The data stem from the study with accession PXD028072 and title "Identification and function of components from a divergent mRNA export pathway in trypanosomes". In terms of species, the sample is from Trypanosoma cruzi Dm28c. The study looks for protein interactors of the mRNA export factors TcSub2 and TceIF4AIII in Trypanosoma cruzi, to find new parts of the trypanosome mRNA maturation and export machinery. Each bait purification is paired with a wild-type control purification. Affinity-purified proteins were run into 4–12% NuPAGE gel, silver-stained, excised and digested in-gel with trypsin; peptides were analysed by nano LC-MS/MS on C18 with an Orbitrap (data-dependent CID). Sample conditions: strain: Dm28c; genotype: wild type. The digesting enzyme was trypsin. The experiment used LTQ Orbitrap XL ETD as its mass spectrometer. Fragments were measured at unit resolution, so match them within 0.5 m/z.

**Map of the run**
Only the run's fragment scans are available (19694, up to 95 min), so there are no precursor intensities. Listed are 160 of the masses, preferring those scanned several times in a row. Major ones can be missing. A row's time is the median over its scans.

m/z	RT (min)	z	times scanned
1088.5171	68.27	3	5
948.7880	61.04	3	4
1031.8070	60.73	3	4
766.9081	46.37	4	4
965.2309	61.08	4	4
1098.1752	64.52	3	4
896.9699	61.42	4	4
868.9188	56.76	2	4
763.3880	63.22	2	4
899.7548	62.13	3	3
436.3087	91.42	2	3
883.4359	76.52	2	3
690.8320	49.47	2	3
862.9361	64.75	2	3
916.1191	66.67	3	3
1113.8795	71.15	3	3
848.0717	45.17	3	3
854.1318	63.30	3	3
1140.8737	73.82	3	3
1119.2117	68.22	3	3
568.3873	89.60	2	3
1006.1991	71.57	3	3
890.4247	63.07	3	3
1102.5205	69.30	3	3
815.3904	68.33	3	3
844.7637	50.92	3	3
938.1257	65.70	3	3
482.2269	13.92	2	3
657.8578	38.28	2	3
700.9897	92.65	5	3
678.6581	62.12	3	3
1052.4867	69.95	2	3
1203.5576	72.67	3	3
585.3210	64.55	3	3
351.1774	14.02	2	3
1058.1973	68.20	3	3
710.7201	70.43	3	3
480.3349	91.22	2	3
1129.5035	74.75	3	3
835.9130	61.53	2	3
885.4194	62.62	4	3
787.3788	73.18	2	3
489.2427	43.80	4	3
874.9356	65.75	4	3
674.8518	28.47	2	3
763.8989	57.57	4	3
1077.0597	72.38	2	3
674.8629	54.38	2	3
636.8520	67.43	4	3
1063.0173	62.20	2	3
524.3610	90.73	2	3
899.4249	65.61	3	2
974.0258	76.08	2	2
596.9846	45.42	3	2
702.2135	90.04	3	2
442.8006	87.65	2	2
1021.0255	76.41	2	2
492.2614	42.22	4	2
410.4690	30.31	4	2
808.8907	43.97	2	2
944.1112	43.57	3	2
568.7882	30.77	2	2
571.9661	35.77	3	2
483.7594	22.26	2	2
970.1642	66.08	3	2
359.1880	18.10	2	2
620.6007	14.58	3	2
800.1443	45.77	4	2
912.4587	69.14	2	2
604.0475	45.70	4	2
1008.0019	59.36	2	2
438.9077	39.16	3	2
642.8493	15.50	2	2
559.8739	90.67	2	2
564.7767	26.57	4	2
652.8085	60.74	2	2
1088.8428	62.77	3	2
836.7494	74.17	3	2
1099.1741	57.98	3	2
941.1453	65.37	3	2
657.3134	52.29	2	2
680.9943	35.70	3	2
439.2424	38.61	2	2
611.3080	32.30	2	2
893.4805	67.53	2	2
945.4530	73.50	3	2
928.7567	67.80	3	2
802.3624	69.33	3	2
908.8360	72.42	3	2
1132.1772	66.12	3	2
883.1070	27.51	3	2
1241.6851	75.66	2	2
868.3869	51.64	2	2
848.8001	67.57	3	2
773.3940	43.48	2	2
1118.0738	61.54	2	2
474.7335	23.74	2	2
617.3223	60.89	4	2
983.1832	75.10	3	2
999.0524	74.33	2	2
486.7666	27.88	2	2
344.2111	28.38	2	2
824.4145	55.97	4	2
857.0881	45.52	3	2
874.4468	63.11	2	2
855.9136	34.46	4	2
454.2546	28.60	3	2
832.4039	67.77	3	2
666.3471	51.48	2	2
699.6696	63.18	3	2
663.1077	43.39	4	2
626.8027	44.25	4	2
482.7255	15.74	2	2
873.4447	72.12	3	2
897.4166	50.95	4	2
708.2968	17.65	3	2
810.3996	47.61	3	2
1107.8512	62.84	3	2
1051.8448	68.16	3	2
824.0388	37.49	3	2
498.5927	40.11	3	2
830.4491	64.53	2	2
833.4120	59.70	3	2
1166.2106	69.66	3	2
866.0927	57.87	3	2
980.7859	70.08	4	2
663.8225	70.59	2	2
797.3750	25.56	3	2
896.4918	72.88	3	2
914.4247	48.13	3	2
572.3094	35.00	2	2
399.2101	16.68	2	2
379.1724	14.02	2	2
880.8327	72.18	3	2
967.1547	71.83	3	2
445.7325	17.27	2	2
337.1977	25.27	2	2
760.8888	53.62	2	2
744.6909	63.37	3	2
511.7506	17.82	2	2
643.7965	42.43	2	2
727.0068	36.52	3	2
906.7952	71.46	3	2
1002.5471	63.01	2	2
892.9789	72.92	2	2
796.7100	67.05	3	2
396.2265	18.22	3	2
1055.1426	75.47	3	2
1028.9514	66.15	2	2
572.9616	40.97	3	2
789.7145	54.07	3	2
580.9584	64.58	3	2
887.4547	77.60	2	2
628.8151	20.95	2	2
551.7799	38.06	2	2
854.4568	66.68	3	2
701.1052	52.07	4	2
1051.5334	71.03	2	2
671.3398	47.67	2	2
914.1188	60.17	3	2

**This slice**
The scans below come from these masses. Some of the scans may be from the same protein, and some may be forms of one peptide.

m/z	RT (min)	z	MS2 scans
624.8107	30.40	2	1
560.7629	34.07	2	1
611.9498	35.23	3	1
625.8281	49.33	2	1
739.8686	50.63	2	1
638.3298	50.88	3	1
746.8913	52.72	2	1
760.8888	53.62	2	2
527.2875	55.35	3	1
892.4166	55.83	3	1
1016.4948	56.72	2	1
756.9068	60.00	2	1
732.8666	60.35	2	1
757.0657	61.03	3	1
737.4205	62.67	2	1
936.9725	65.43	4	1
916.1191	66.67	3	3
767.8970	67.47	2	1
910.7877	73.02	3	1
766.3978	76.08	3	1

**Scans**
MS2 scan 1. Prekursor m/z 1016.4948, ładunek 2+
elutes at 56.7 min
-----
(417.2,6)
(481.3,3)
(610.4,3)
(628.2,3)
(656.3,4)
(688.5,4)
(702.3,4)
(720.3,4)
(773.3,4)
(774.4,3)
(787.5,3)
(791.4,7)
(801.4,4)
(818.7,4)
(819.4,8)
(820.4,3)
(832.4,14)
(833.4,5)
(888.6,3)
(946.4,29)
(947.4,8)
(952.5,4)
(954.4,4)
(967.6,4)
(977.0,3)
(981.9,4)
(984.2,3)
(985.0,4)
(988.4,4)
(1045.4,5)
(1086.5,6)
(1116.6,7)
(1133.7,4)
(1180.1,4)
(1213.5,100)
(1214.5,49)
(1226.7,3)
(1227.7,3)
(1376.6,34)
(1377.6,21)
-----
Sequences that fit:
1. (fo)-AVAESGIYPAVNPLEC(cam)ASR, speculative, 30%
2. AVAES(fo)GIYPAVNPLEC(cam)ASR, speculative, 10%
Protein: ATP synthase subunit beta (TCDM_08090, V5B8F9), if the peptide is right
Identified fragments, taking the likeliest candidate: y7 832.4, y8 946.4, y10 1116.6, y11 1213.5, y12 1376.6, b7 656.3, b8 819.4, b11 1086.5, b8-H2O 801.4, a7 628.2, a8 791.4, b8 iso1 820.4, y7 iso1 833.4, y8 iso1 947.4, y11 iso1 1214.5, y12 iso1 1377.6

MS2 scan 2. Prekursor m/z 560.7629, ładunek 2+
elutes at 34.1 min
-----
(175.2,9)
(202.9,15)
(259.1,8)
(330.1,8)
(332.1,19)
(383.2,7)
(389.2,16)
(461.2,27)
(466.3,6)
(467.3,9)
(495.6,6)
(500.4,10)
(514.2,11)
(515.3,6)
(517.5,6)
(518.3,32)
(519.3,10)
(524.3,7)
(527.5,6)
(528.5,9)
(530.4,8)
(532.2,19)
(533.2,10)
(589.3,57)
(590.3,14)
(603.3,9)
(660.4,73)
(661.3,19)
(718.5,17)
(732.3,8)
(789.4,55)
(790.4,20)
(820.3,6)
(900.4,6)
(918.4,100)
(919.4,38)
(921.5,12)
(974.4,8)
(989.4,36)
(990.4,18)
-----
Sequences that fit:
1. MAEEAAELEK, firm, 99%
Protein: ATP synthase subunit beta (TCDM_08090, V5B8F9)
Identified fragments: y3 389.2, y4 518.3, y5 589.3, y6 660.4, y7 789.4, y8 918.4, y9 989.4, b3 332.1, b4 461.2, b5 532.2, b6 603.3, b7 732.3, b9 974.4, y2-NH3 259.1, y8-H2O 900.4, b5-H2O 514.2, a2 175.2, y4 iso1 519.3, y5 iso1 590.3, y6 iso1 661.3, y7 iso1 790.4, y8 iso1 919.4, y9 iso1 990.4

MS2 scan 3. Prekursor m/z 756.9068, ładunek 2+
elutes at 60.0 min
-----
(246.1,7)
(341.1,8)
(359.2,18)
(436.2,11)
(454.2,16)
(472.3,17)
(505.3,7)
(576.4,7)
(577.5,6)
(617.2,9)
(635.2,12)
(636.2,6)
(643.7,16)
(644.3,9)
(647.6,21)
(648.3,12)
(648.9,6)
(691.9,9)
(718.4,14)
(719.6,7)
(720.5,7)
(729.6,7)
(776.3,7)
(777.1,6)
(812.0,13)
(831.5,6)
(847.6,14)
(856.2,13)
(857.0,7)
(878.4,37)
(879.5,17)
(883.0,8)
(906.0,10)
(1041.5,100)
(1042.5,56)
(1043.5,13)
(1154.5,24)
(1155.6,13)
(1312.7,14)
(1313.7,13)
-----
Sequences that fit:
1. SIGTIYENYLLAR, firm, 99%
Protein: Uncharacterized protein (TCDM_09034, V5BFJ0)
Identified fragments: y2 246.1, y7 878.4, y8 1041.5, y11 1312.7, b4-H2O 341.1, b5-H2O 454.2, y3 or b4 359.2, b5 or y4 472.3, b6-H2O or y5-H2O 617.2, b6 or y5 635.2, y9 or b10 1154.5, y7 iso1 879.5, y8 iso1 1042.5, y11 iso1 1313.7

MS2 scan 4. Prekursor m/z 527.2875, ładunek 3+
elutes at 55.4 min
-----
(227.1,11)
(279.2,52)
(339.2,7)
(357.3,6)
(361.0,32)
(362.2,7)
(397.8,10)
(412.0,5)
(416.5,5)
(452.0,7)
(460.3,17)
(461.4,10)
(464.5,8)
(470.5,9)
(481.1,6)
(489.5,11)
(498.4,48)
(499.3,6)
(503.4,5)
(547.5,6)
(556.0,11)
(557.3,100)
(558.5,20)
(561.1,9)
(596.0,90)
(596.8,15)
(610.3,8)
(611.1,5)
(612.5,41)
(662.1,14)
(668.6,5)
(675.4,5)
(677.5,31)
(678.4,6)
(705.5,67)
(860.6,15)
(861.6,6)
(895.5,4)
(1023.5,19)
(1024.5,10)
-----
Sequences that fit:
1. GLSVLDKFYPVGER, firm, 99%
Protein: Uncharacterized protein (TCDM_09034, V5BFJ0)
Identified fragments: y3 361.0, y4 460.3, y5 557.3, y5(2+) 279.2, y8(2+) 498.4, y9(2+) 556.0, y10(2+) 612.5, y11(2+) 662.1, y12(2+) 705.5, b5 470.5, b8 860.6, b9 1023.5, b10(2+) 561.1, b11(2+) 610.3, y8-H2O(2+) 489.5, b4-H2O 339.2, b9-H2O(2+) 503.4, y3 iso1 362.2, y5 iso1 558.5, b8 iso1 861.6, b9 iso1 1024.5

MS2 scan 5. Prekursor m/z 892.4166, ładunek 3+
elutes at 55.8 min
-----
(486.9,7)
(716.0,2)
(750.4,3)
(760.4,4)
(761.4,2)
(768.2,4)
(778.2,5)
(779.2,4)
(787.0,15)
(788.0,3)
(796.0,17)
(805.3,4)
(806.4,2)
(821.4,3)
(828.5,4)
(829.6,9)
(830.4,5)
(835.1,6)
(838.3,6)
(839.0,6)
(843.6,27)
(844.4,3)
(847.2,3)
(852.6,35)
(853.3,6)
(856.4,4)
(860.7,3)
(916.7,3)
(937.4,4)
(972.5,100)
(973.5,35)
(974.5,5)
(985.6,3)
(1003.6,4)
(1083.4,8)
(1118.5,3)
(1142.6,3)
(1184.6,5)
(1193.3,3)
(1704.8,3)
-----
Sequences that fit:
1. EASLKDDMLDEDGNGIPDVQEISGK, good, 90%
Protein: Uncharacterized protein (TCDM_09034, V5BFJ0)
Identified fragments: y7 760.4, y9 972.5, y9(2+) 486.9, y11 1142.6, b9 1003.6, b10 1118.5, b15(2+) 796.0, b16(2+) 852.6, b22(2+) 1193.3, b9-H2O 985.6, b15-H2O(2+) 787.0, b16-H2O(2+) or y24-H2O(3+) 843.6, y9 iso1 973.5

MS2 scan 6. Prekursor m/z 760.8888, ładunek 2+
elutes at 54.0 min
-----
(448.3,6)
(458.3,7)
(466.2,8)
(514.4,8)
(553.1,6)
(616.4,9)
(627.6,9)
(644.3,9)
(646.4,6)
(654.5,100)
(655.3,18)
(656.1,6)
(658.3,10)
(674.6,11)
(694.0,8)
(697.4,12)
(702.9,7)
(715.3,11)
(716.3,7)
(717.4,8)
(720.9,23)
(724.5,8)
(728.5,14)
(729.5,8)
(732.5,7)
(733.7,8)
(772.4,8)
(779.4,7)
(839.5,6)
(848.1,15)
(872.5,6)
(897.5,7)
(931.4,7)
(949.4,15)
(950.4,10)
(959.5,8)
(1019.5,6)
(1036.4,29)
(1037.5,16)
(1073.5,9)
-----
Sequences that fit:
1. FTQANS(fo)EVSALLGR, speculative, 20%
2. FTQANSEVS(fo)ALLGR, speculative, 15%
Protein: ATP synthase subunit beta (TCDM_08090, V5B8F9), if the peptide is right
Identified fragments, taking the likeliest candidate: y4 458.3, y6 616.4, y7 715.3, y9 959.5, y10 1073.5, b4 448.3, y7-H2O 697.4

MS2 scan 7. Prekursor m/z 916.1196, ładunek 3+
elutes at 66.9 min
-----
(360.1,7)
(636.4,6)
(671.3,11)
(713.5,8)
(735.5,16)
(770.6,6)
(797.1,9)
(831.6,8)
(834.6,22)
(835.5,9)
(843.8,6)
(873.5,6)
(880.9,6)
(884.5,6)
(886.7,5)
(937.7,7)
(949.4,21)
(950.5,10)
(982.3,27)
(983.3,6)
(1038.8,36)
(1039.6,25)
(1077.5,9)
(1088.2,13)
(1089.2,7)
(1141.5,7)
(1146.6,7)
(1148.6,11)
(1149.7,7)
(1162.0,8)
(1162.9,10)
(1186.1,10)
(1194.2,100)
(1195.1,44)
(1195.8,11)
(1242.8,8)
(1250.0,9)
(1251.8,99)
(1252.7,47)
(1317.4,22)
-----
Sequences that fit:
1. IMDPDVISVDHYNVAQDVVQM(ox)LTK, firm, 99%
Protein: ATP synthase subunit beta (TCDM_08090, V5B8F9)
Identified fragments: y5 636.4, y6 735.5, y7 834.6, y8 949.4, y9 1077.5, y10 1148.6, y14(2+) 831.6, y17(2+) 982.3, y18(2+) 1038.8, y19(2+) 1088.2, y21(2+) 1194.2, y22(2+) 1251.8, y23(2+) 1317.4, b3 360.1, b6 671.3, b22(2+) 1250.0, y22-H2O(2+) 1242.8, y8 iso1 950.5, y10 iso1 1149.7

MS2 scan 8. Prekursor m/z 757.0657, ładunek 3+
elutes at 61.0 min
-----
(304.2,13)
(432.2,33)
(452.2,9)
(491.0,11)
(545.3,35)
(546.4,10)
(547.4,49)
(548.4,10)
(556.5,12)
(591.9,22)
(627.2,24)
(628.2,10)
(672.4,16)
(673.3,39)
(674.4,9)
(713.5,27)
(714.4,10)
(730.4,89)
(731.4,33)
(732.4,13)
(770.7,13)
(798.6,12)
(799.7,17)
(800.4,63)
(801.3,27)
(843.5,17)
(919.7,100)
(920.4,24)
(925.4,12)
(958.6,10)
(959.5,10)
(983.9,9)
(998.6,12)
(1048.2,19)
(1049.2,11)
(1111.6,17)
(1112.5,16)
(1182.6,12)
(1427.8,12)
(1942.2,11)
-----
Sequences that fit:
1. IPAAVGYQPTLAEDLGQLQER, firm, 99%
Protein: ATP synthase subunit beta (TCDM_08090, V5B8F9)
Identified fragments: y2 304.2, y3 432.2, y4 545.3, y5 673.3, y6 730.4, y7 843.5, y8 958.6, y14(2+) 799.7, b5 452.2, b7 672.4, b8 800.4, b10 998.6, b11 1111.6, b11(2+) 556.5, b12 1182.6, b12(2+) 591.9, b15(2+) 770.7, b18(2+) 919.7, b19(2+) 983.9, b20(2+) 1048.2, y11-H2O(2+) 627.2, b10-H2O(2+) 491.0, b11-H2O(2+) 547.4, y4 iso1 546.4, y5 iso1 674.4, y6 iso1 731.4, b8 iso1 801.3

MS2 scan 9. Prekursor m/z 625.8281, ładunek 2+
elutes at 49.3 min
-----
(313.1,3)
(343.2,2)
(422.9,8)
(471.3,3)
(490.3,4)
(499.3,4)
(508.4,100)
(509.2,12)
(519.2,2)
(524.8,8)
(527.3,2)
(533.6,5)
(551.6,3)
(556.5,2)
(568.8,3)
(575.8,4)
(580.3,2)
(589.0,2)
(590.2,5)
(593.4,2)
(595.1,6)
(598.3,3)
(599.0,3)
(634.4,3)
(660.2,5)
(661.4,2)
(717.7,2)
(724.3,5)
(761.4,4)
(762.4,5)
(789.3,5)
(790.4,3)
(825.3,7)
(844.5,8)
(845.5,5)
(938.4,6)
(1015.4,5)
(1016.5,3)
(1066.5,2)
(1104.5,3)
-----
Sequences that fit:
1. AIQLTESMMVK, firm, 99%
Protein: Uncharacterized protein (TCDM_09034, V5BFJ0)
Identified fragments: y4 508.4, y6 724.3, y7 825.3, y8 938.4, y9 1066.5, y10(2+) 590.2, b3 313.1, b5 527.3, b10 1104.5, y4-H2O 490.3, a5 499.3

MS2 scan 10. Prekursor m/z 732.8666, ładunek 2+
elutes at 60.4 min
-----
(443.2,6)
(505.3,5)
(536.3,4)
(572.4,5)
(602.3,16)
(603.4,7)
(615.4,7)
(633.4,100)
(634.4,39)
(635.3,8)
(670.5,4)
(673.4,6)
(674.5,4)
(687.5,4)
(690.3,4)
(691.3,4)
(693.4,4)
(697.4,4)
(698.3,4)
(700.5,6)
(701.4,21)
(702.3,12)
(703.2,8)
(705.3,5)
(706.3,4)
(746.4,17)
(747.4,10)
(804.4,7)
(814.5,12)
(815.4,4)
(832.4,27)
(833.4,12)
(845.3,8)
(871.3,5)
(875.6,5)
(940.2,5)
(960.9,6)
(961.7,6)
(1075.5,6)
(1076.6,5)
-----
Sequences that fit:
1. EFIDDVLPPEYK, firm, 99%
Protein: Uncharacterized protein (TCDM_09034, V5BFJ0)
Identified fragments: y4 536.3, y5 633.4, y6 746.4, y9 1075.5, b4 505.3, b7 832.4, y5-H2O 615.4, b5-H2O 602.3, b6-H2O 701.4, b7-H2O 814.5, a7 804.4, b5-H2O iso1 603.4, y5 iso1 634.4, b6-H2O iso1 702.3, y6 iso1 747.4, b7-H2O iso1 815.4, b7 iso1 833.4, y9 iso1 1076.6

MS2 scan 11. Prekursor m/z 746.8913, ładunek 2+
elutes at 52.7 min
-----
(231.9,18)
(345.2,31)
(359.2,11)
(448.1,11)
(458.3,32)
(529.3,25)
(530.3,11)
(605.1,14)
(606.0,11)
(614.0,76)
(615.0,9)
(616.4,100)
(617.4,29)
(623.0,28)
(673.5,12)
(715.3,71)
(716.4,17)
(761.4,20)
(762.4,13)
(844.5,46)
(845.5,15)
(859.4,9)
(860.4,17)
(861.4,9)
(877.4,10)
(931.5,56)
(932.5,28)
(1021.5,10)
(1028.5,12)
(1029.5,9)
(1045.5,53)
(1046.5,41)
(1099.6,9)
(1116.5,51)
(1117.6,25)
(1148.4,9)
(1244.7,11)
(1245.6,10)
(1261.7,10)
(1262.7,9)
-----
Sequences that fit:
1. FTQANSEVSALLGR, firm, 99%
Protein: ATP synthase subunit beta (TCDM_08090, V5B8F9)
Identified fragments: y2 231.9, y3 345.2, y4 458.3, y5 529.3, y6 616.4, y7 715.3, y8 844.5, y9 931.5, y10 1045.5, y11 1116.5, y12 1244.7, y12(2+) 623.0, y13(2+) 673.5, b4 448.1, b8 877.4, b11 1148.4, b12 1261.7, y10-NH3 1028.5, y11-NH3 1099.6, y12-H2O(2+) 614.0, b3-H2O 359.2, b8-H2O 859.4, b8-NH3 860.4, y5 iso1 530.3, y6 iso1 617.4, y7 iso1 716.4, y8 iso1 845.5, b8-NH3 iso1 861.4, y9 iso1 932.5, y10-NH3 iso1 1029.5, y10 iso1 1046.5, y11 iso1 1117.6, y12 iso1 1245.6, b12 iso1 1262.7

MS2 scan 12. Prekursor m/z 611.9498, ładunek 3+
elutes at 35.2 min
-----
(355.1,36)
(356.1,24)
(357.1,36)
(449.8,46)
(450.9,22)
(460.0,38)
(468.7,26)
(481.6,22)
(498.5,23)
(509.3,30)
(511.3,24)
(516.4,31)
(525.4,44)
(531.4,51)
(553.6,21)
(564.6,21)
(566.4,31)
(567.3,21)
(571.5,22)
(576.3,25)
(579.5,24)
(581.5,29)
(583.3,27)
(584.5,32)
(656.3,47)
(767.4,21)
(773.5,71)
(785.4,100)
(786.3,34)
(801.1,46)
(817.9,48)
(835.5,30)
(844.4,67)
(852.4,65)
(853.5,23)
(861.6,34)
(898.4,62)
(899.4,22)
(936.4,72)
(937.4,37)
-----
Sequences that fit:
1. TREGTDLYLEM(ox)M(ox)QSK, firm, 99%
Protein: ATP synthase subunit beta (TCDM_08090, V5B8F9)
Identified fragments: y4 509.3, y5 656.3, y6 785.4, y7 898.4, y7(2+) 449.8, y8(2+) 531.4, b7 773.5, b8 936.4, b8(2+) 468.7, b9(2+) 525.4, b13(2+) 801.1, b14(2+) 844.4, b14-H2O(2+) 835.5, y6 iso1 786.3, y7 iso1 899.4, b8 iso1 937.4

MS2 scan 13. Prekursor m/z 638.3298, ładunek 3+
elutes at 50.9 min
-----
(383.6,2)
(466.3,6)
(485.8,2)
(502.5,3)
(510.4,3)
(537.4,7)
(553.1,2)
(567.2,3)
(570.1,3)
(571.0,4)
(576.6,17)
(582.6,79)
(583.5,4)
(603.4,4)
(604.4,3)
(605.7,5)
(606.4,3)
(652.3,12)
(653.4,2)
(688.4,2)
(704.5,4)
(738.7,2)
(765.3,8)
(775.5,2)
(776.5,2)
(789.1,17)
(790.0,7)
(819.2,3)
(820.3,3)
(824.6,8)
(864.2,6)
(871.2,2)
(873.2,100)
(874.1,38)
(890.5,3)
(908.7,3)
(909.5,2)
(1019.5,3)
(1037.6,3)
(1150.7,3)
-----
Sequences that fit:
1. PAPATTFSHLDATTVLDR, firm, 99%
Protein: ATP synthase subunit beta (TCDM_08090, V5B8F9)
Identified fragments: y5 603.4, y6 704.5, y7 775.5, y8 890.5, y10(2+) 571.0, y13(2+) 738.7, y14(2+) 789.1, y15(2+) 824.6, y16(2+) 873.2, y16(3+) 582.6, y17(2+) 908.7, b11(2+) 570.1, y16-H2O(3+) 576.6

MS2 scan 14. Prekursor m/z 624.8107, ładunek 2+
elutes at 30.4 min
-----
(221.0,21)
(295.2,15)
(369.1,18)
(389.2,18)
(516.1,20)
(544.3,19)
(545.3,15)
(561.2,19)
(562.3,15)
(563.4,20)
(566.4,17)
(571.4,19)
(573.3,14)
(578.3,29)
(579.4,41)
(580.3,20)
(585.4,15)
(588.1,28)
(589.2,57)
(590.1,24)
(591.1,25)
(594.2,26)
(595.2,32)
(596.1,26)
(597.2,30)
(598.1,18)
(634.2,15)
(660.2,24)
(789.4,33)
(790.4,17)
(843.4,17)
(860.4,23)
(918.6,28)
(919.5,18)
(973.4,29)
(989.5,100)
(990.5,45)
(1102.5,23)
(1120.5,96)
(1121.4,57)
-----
Relative to scan 2, this peptide measures about 128.10 Da heavier. Recurring here: that scan's y3, y7, y8 and y9. Shifted by that mass: that scan's b7 to 860.4 (b8 here), b9 to 1102.5 (b10 here).
Sequences that fit:
1. KMAEEAAELEK, firm, 99%
Protein: ATP synthase subunit beta (TCDM_08090, V5B8F9)
Identified fragments: y3 389.2, y7 789.4, y8 918.6, y9 989.5, y10 1120.5, b8 860.4, b9 973.4, b10 1102.5, b8-NH3 843.4, y5(2+) or b5(2+) 295.2, y5-H2O or b5-H2O 571.4, y5 or b5 589.2, b6 or y6 660.2, y7 iso1 790.4, y8 iso1 919.5, y9 iso1 990.5, y10 iso1 1121.4

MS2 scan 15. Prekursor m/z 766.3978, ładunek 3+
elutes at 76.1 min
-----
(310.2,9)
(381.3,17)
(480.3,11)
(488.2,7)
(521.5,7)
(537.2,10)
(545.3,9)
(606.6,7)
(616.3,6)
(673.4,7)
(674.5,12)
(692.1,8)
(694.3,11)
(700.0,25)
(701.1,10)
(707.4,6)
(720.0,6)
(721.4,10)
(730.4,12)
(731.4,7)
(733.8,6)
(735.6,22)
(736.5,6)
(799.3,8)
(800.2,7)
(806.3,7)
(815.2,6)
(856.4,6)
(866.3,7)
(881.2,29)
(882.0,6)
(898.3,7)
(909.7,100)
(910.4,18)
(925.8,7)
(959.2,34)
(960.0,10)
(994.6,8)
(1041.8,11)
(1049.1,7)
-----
Compared with scan 8, the neutral mass is about 28.00 Da heavier. Shared peaks include that scan's y4, y5, y6 and y14(2+). Moved by the same mass: scan 8's b5 to 480.3.
Sequences that fit:
1. (fo)-IPAAVGYQPTLAEDLGQLQER, good, 90%
Protein: ATP synthase subunit beta (TCDM_08090, V5B8F9)
Identified fragments: y4 545.3, y5 673.4, y6 730.4, y13(2+) 735.6, y14(2+) 799.3, y15(2+) 881.2, y16(2+) 909.7, y17(2+) 959.2, y18(2+) 994.6, b3 310.2, b4 381.3, b5 480.3, b6 537.2, y6 iso1 731.4

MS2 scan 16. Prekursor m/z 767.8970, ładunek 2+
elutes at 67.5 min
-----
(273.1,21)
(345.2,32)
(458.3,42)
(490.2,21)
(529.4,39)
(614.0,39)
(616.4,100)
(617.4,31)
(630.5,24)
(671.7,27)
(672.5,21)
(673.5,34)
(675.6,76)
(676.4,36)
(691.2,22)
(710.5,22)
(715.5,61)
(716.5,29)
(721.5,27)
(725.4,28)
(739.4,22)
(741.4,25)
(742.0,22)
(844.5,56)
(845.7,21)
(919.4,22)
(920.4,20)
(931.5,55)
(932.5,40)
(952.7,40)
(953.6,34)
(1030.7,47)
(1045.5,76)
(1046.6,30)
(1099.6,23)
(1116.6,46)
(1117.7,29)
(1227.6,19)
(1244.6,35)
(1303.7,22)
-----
Relative to scan 11, this peptide measures about 42.01 Da heavier. Shared peaks include that scan's y6, y7, y8, y9, y10, y11, y12 and y13(2+). Moved by the same mass: scan 11's b4 to 490.2, b8 to 919.4, b12 to 1303.7.
Sequences that fit:
1. (ac)-FTQANSEVSALLGR, fair, 80%
Protein: ATP synthase subunit beta (TCDM_08090, V5B8F9), if the peptide is right
Identified fragments: y3 345.2, y4 458.3, y5 529.4, y6 616.4, y7 715.5, y8 844.5, y9 931.5, y10 1045.5, y11 1116.6, y12 1244.6, y13(2+) 673.5, b4 490.2, b6 691.2, b8 919.4, b12 1303.7, y11-NH3 1099.6, y12-NH3 1227.6, b2-H2O 273.1, y6 iso1 617.4, y7 iso1 716.5, y8 iso1 845.7, y9 iso1 932.5, y10 iso1 1046.6, y11 iso1 1117.7

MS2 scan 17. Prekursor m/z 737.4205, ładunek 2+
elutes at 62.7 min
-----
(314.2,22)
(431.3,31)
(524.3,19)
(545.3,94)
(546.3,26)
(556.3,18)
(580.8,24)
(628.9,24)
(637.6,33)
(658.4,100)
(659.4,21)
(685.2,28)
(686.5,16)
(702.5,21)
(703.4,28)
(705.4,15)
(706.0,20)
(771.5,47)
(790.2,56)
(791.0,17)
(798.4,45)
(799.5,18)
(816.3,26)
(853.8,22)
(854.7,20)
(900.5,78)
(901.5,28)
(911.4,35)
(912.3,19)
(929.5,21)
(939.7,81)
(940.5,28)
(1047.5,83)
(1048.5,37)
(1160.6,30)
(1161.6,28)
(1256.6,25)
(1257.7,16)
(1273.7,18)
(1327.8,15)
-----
Sequences that fit:
1. TVIIM(ox)ELINNVAK, firm, 99%
Protein: ATP synthase subunit beta (TCDM_08090, V5B8F9)
Identified fragments: y4 431.3, y5 545.3, y6 658.4, y7 771.5, y8 900.5, y9 1047.5, y9(2+) 524.3, y10 1160.6, y10(2+) 580.8, y11 1273.7, y11(2+) 637.6, b3 314.2, b6 703.4, b8 929.5, b11 1256.6, b12 1327.8, b5-H2O 556.3, b7-H2O 798.4, y6 iso1 659.4, b7-H2O iso1 799.5, y8 iso1 901.5, y9 iso1 1048.5, y10 iso1 1161.6, b11 iso1 1257.7

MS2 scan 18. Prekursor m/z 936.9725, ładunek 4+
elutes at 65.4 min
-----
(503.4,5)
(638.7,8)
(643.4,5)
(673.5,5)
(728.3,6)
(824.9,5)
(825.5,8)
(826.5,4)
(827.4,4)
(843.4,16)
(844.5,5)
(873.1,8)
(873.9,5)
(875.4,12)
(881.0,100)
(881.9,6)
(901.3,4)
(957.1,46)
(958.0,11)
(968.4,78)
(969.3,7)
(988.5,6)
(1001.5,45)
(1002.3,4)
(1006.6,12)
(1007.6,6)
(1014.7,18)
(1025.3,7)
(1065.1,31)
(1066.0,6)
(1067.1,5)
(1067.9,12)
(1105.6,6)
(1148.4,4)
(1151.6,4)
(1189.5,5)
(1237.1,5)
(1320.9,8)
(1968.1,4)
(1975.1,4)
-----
Sequences that fit:
1. GSITSVQAVYVPADDITDPAPATTFSHLDATTVLDR, good, 90%
Protein: ATP synthase subunit beta (TCDM_08090, V5B8F9)
Identified fragments: y16(2+) 873.1, y18(2+) 957.1, y19(2+) 1014.7, y20(2+) 1065.1, y25(2+) 1320.9, y25(3+) 881.0, y27(3+) 968.4, y30(3+) 1067.9, b7 673.5, b9 843.4, b10 1006.6, b11 1105.6, b9-H2O 825.5, b10-H2O 988.5, b9 iso1 844.5, b10 iso1 1007.6

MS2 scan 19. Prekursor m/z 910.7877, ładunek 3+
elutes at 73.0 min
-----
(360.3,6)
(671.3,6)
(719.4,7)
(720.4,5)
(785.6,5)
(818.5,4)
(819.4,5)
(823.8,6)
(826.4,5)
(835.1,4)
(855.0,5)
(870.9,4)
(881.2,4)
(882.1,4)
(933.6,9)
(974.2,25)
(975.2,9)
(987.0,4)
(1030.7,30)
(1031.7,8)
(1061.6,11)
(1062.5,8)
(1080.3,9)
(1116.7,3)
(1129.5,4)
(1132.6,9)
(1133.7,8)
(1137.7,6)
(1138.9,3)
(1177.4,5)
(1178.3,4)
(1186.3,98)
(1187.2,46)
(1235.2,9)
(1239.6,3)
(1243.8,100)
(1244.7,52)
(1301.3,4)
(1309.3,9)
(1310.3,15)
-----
Against scan 7, the neutral mass is about 16.00 Da lighter. The peaks in common include scan 7's b6. Shifted by that mass: that scan's y6 to 719.4, y7 to 818.5, y8 to 933.6, y9 to 1061.6, y10 to 1132.6.
Sequences that fit:
1. IMDPDVISVDHYNVAQDVVQMLTK, firm, 99%
Protein: ATP synthase subunit beta (TCDM_08090, V5B8F9)
Identified fragments: y6 719.4, y7 818.5, y8 933.6, y9 1061.6, y10 1132.6, y15(2+) 881.2, y17(2+) 974.2, y18(2+) 1030.7, y19(2+) 1080.3, y20(2+) 1137.7, y21(2+) 1186.3, y22(2+) 1243.8, y23(2+) 1309.3, b6 671.3, y9 iso1 1062.5

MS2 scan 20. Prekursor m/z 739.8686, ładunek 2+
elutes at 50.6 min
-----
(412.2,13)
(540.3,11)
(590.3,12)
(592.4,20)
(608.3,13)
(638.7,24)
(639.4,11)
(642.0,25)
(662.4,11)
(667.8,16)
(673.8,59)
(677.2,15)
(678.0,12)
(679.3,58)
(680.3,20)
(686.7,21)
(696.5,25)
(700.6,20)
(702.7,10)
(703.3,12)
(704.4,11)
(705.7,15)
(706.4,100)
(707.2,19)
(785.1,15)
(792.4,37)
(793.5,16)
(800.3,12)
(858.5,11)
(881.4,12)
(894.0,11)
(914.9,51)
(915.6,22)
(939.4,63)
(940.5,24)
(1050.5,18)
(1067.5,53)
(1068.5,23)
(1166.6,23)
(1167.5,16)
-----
Sequences that fit:
1. SPQVQFLSNMEAK, firm, 99%
Protein: Uncharacterized protein (TCDM_09034, V5BFJ0)
Identified fragments: y5 592.4, y6 679.3, y7 792.4, y8 939.4, y9 1067.5, y10 1166.6, y12(2+) 696.5, b4 412.2, b5 540.3, b7 800.3, y9-NH3 1050.5, y6 iso1 680.3, y7 iso1 793.5, y8 iso1 940.5, y9 iso1 1068.5, y10 iso1 1167.5

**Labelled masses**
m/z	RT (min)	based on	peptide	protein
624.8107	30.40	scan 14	KMAEEAAELEK	ATP synthase subunit beta (V5B8F9)
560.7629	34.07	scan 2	MAEEAAELEK	ATP synthase subunit beta (V5B8F9)
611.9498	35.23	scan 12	TREGTDLYLEM(ox)M(ox)QSK	ATP synthase subunit beta (V5B8F9)
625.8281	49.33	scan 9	AIQLTESMMVK	Uncharacterized protein (V5BFJ0)
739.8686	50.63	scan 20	SPQVQFLSNMEAK	Uncharacterized protein (V5BFJ0)
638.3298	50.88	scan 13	PAPATTFSHLDATTVLDR	ATP synthase subunit beta (V5B8F9)
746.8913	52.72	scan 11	FTQANSEVSALLGR	ATP synthase subunit beta (V5B8F9)
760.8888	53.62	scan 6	FTQANS(fo)EVSALLGR (only a guess)	ATP synthase subunit beta (V5B8F9), if the peptide is right
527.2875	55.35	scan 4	GLSVLDKFYPVGER	Uncharacterized protein (V5BFJ0)
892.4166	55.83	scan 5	EASLKDDMLDEDGNGIPDVQEISGK	Uncharacterized protein (V5BFJ0)
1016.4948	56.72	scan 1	(fo)-AVAESGIYPAVNPLEC(cam)ASR (only a guess)	ATP synthase subunit beta (V5B8F9), if the peptide is right
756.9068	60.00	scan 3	SIGTIYENYLLAR	Uncharacterized protein (V5BFJ0)
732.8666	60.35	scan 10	EFIDDVLPPEYK	Uncharacterized protein (V5BFJ0)
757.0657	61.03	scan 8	IPAAVGYQPTLAEDLGQLQER	ATP synthase subunit beta (V5B8F9)
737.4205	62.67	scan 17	TVIIM(ox)ELINNVAK	ATP synthase subunit beta (V5B8F9)
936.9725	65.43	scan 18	GSITSVQAVYVPADDITDPAPATTFSHLDATTVLDR	ATP synthase subunit beta (V5B8F9)
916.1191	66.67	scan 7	IMDPDVISVDHYNVAQDVVQM(ox)LTK	ATP synthase subunit beta (V5B8F9)
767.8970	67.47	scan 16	(ac)-FTQANSEVSALLGR (uncertain)	ATP synthase subunit beta (V5B8F9), if the peptide is right
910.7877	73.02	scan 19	IMDPDVISVDHYNVAQDVVQMLTK	ATP synthase subunit beta (V5B8F9)
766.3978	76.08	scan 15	(fo)-IPAAVGYQPTLAEDLGQLQER	ATP synthase subunit beta (V5B8F9)

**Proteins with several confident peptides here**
- Scans 2, 7, 8, 11, 12, 13, 14, 15, 17, 18 and 19: 9 peptides of ATP synthase subunit beta (TCDM_08090, V5B8F9). These scans cover residues 187-199, 214-228, 284-318, 325-360, 380-403 and 495-505 of its 518 residues. Scans 1, 6 and 16 may belong here too.
- Scans 3, 4, 5, 9, 10 and 20: 6 peptides of Uncharacterized protein (TCDM_09034, V5BFJ0). These scans cover residues 8-20, 27-51, 108-145 and 208-219 of its 336 residues.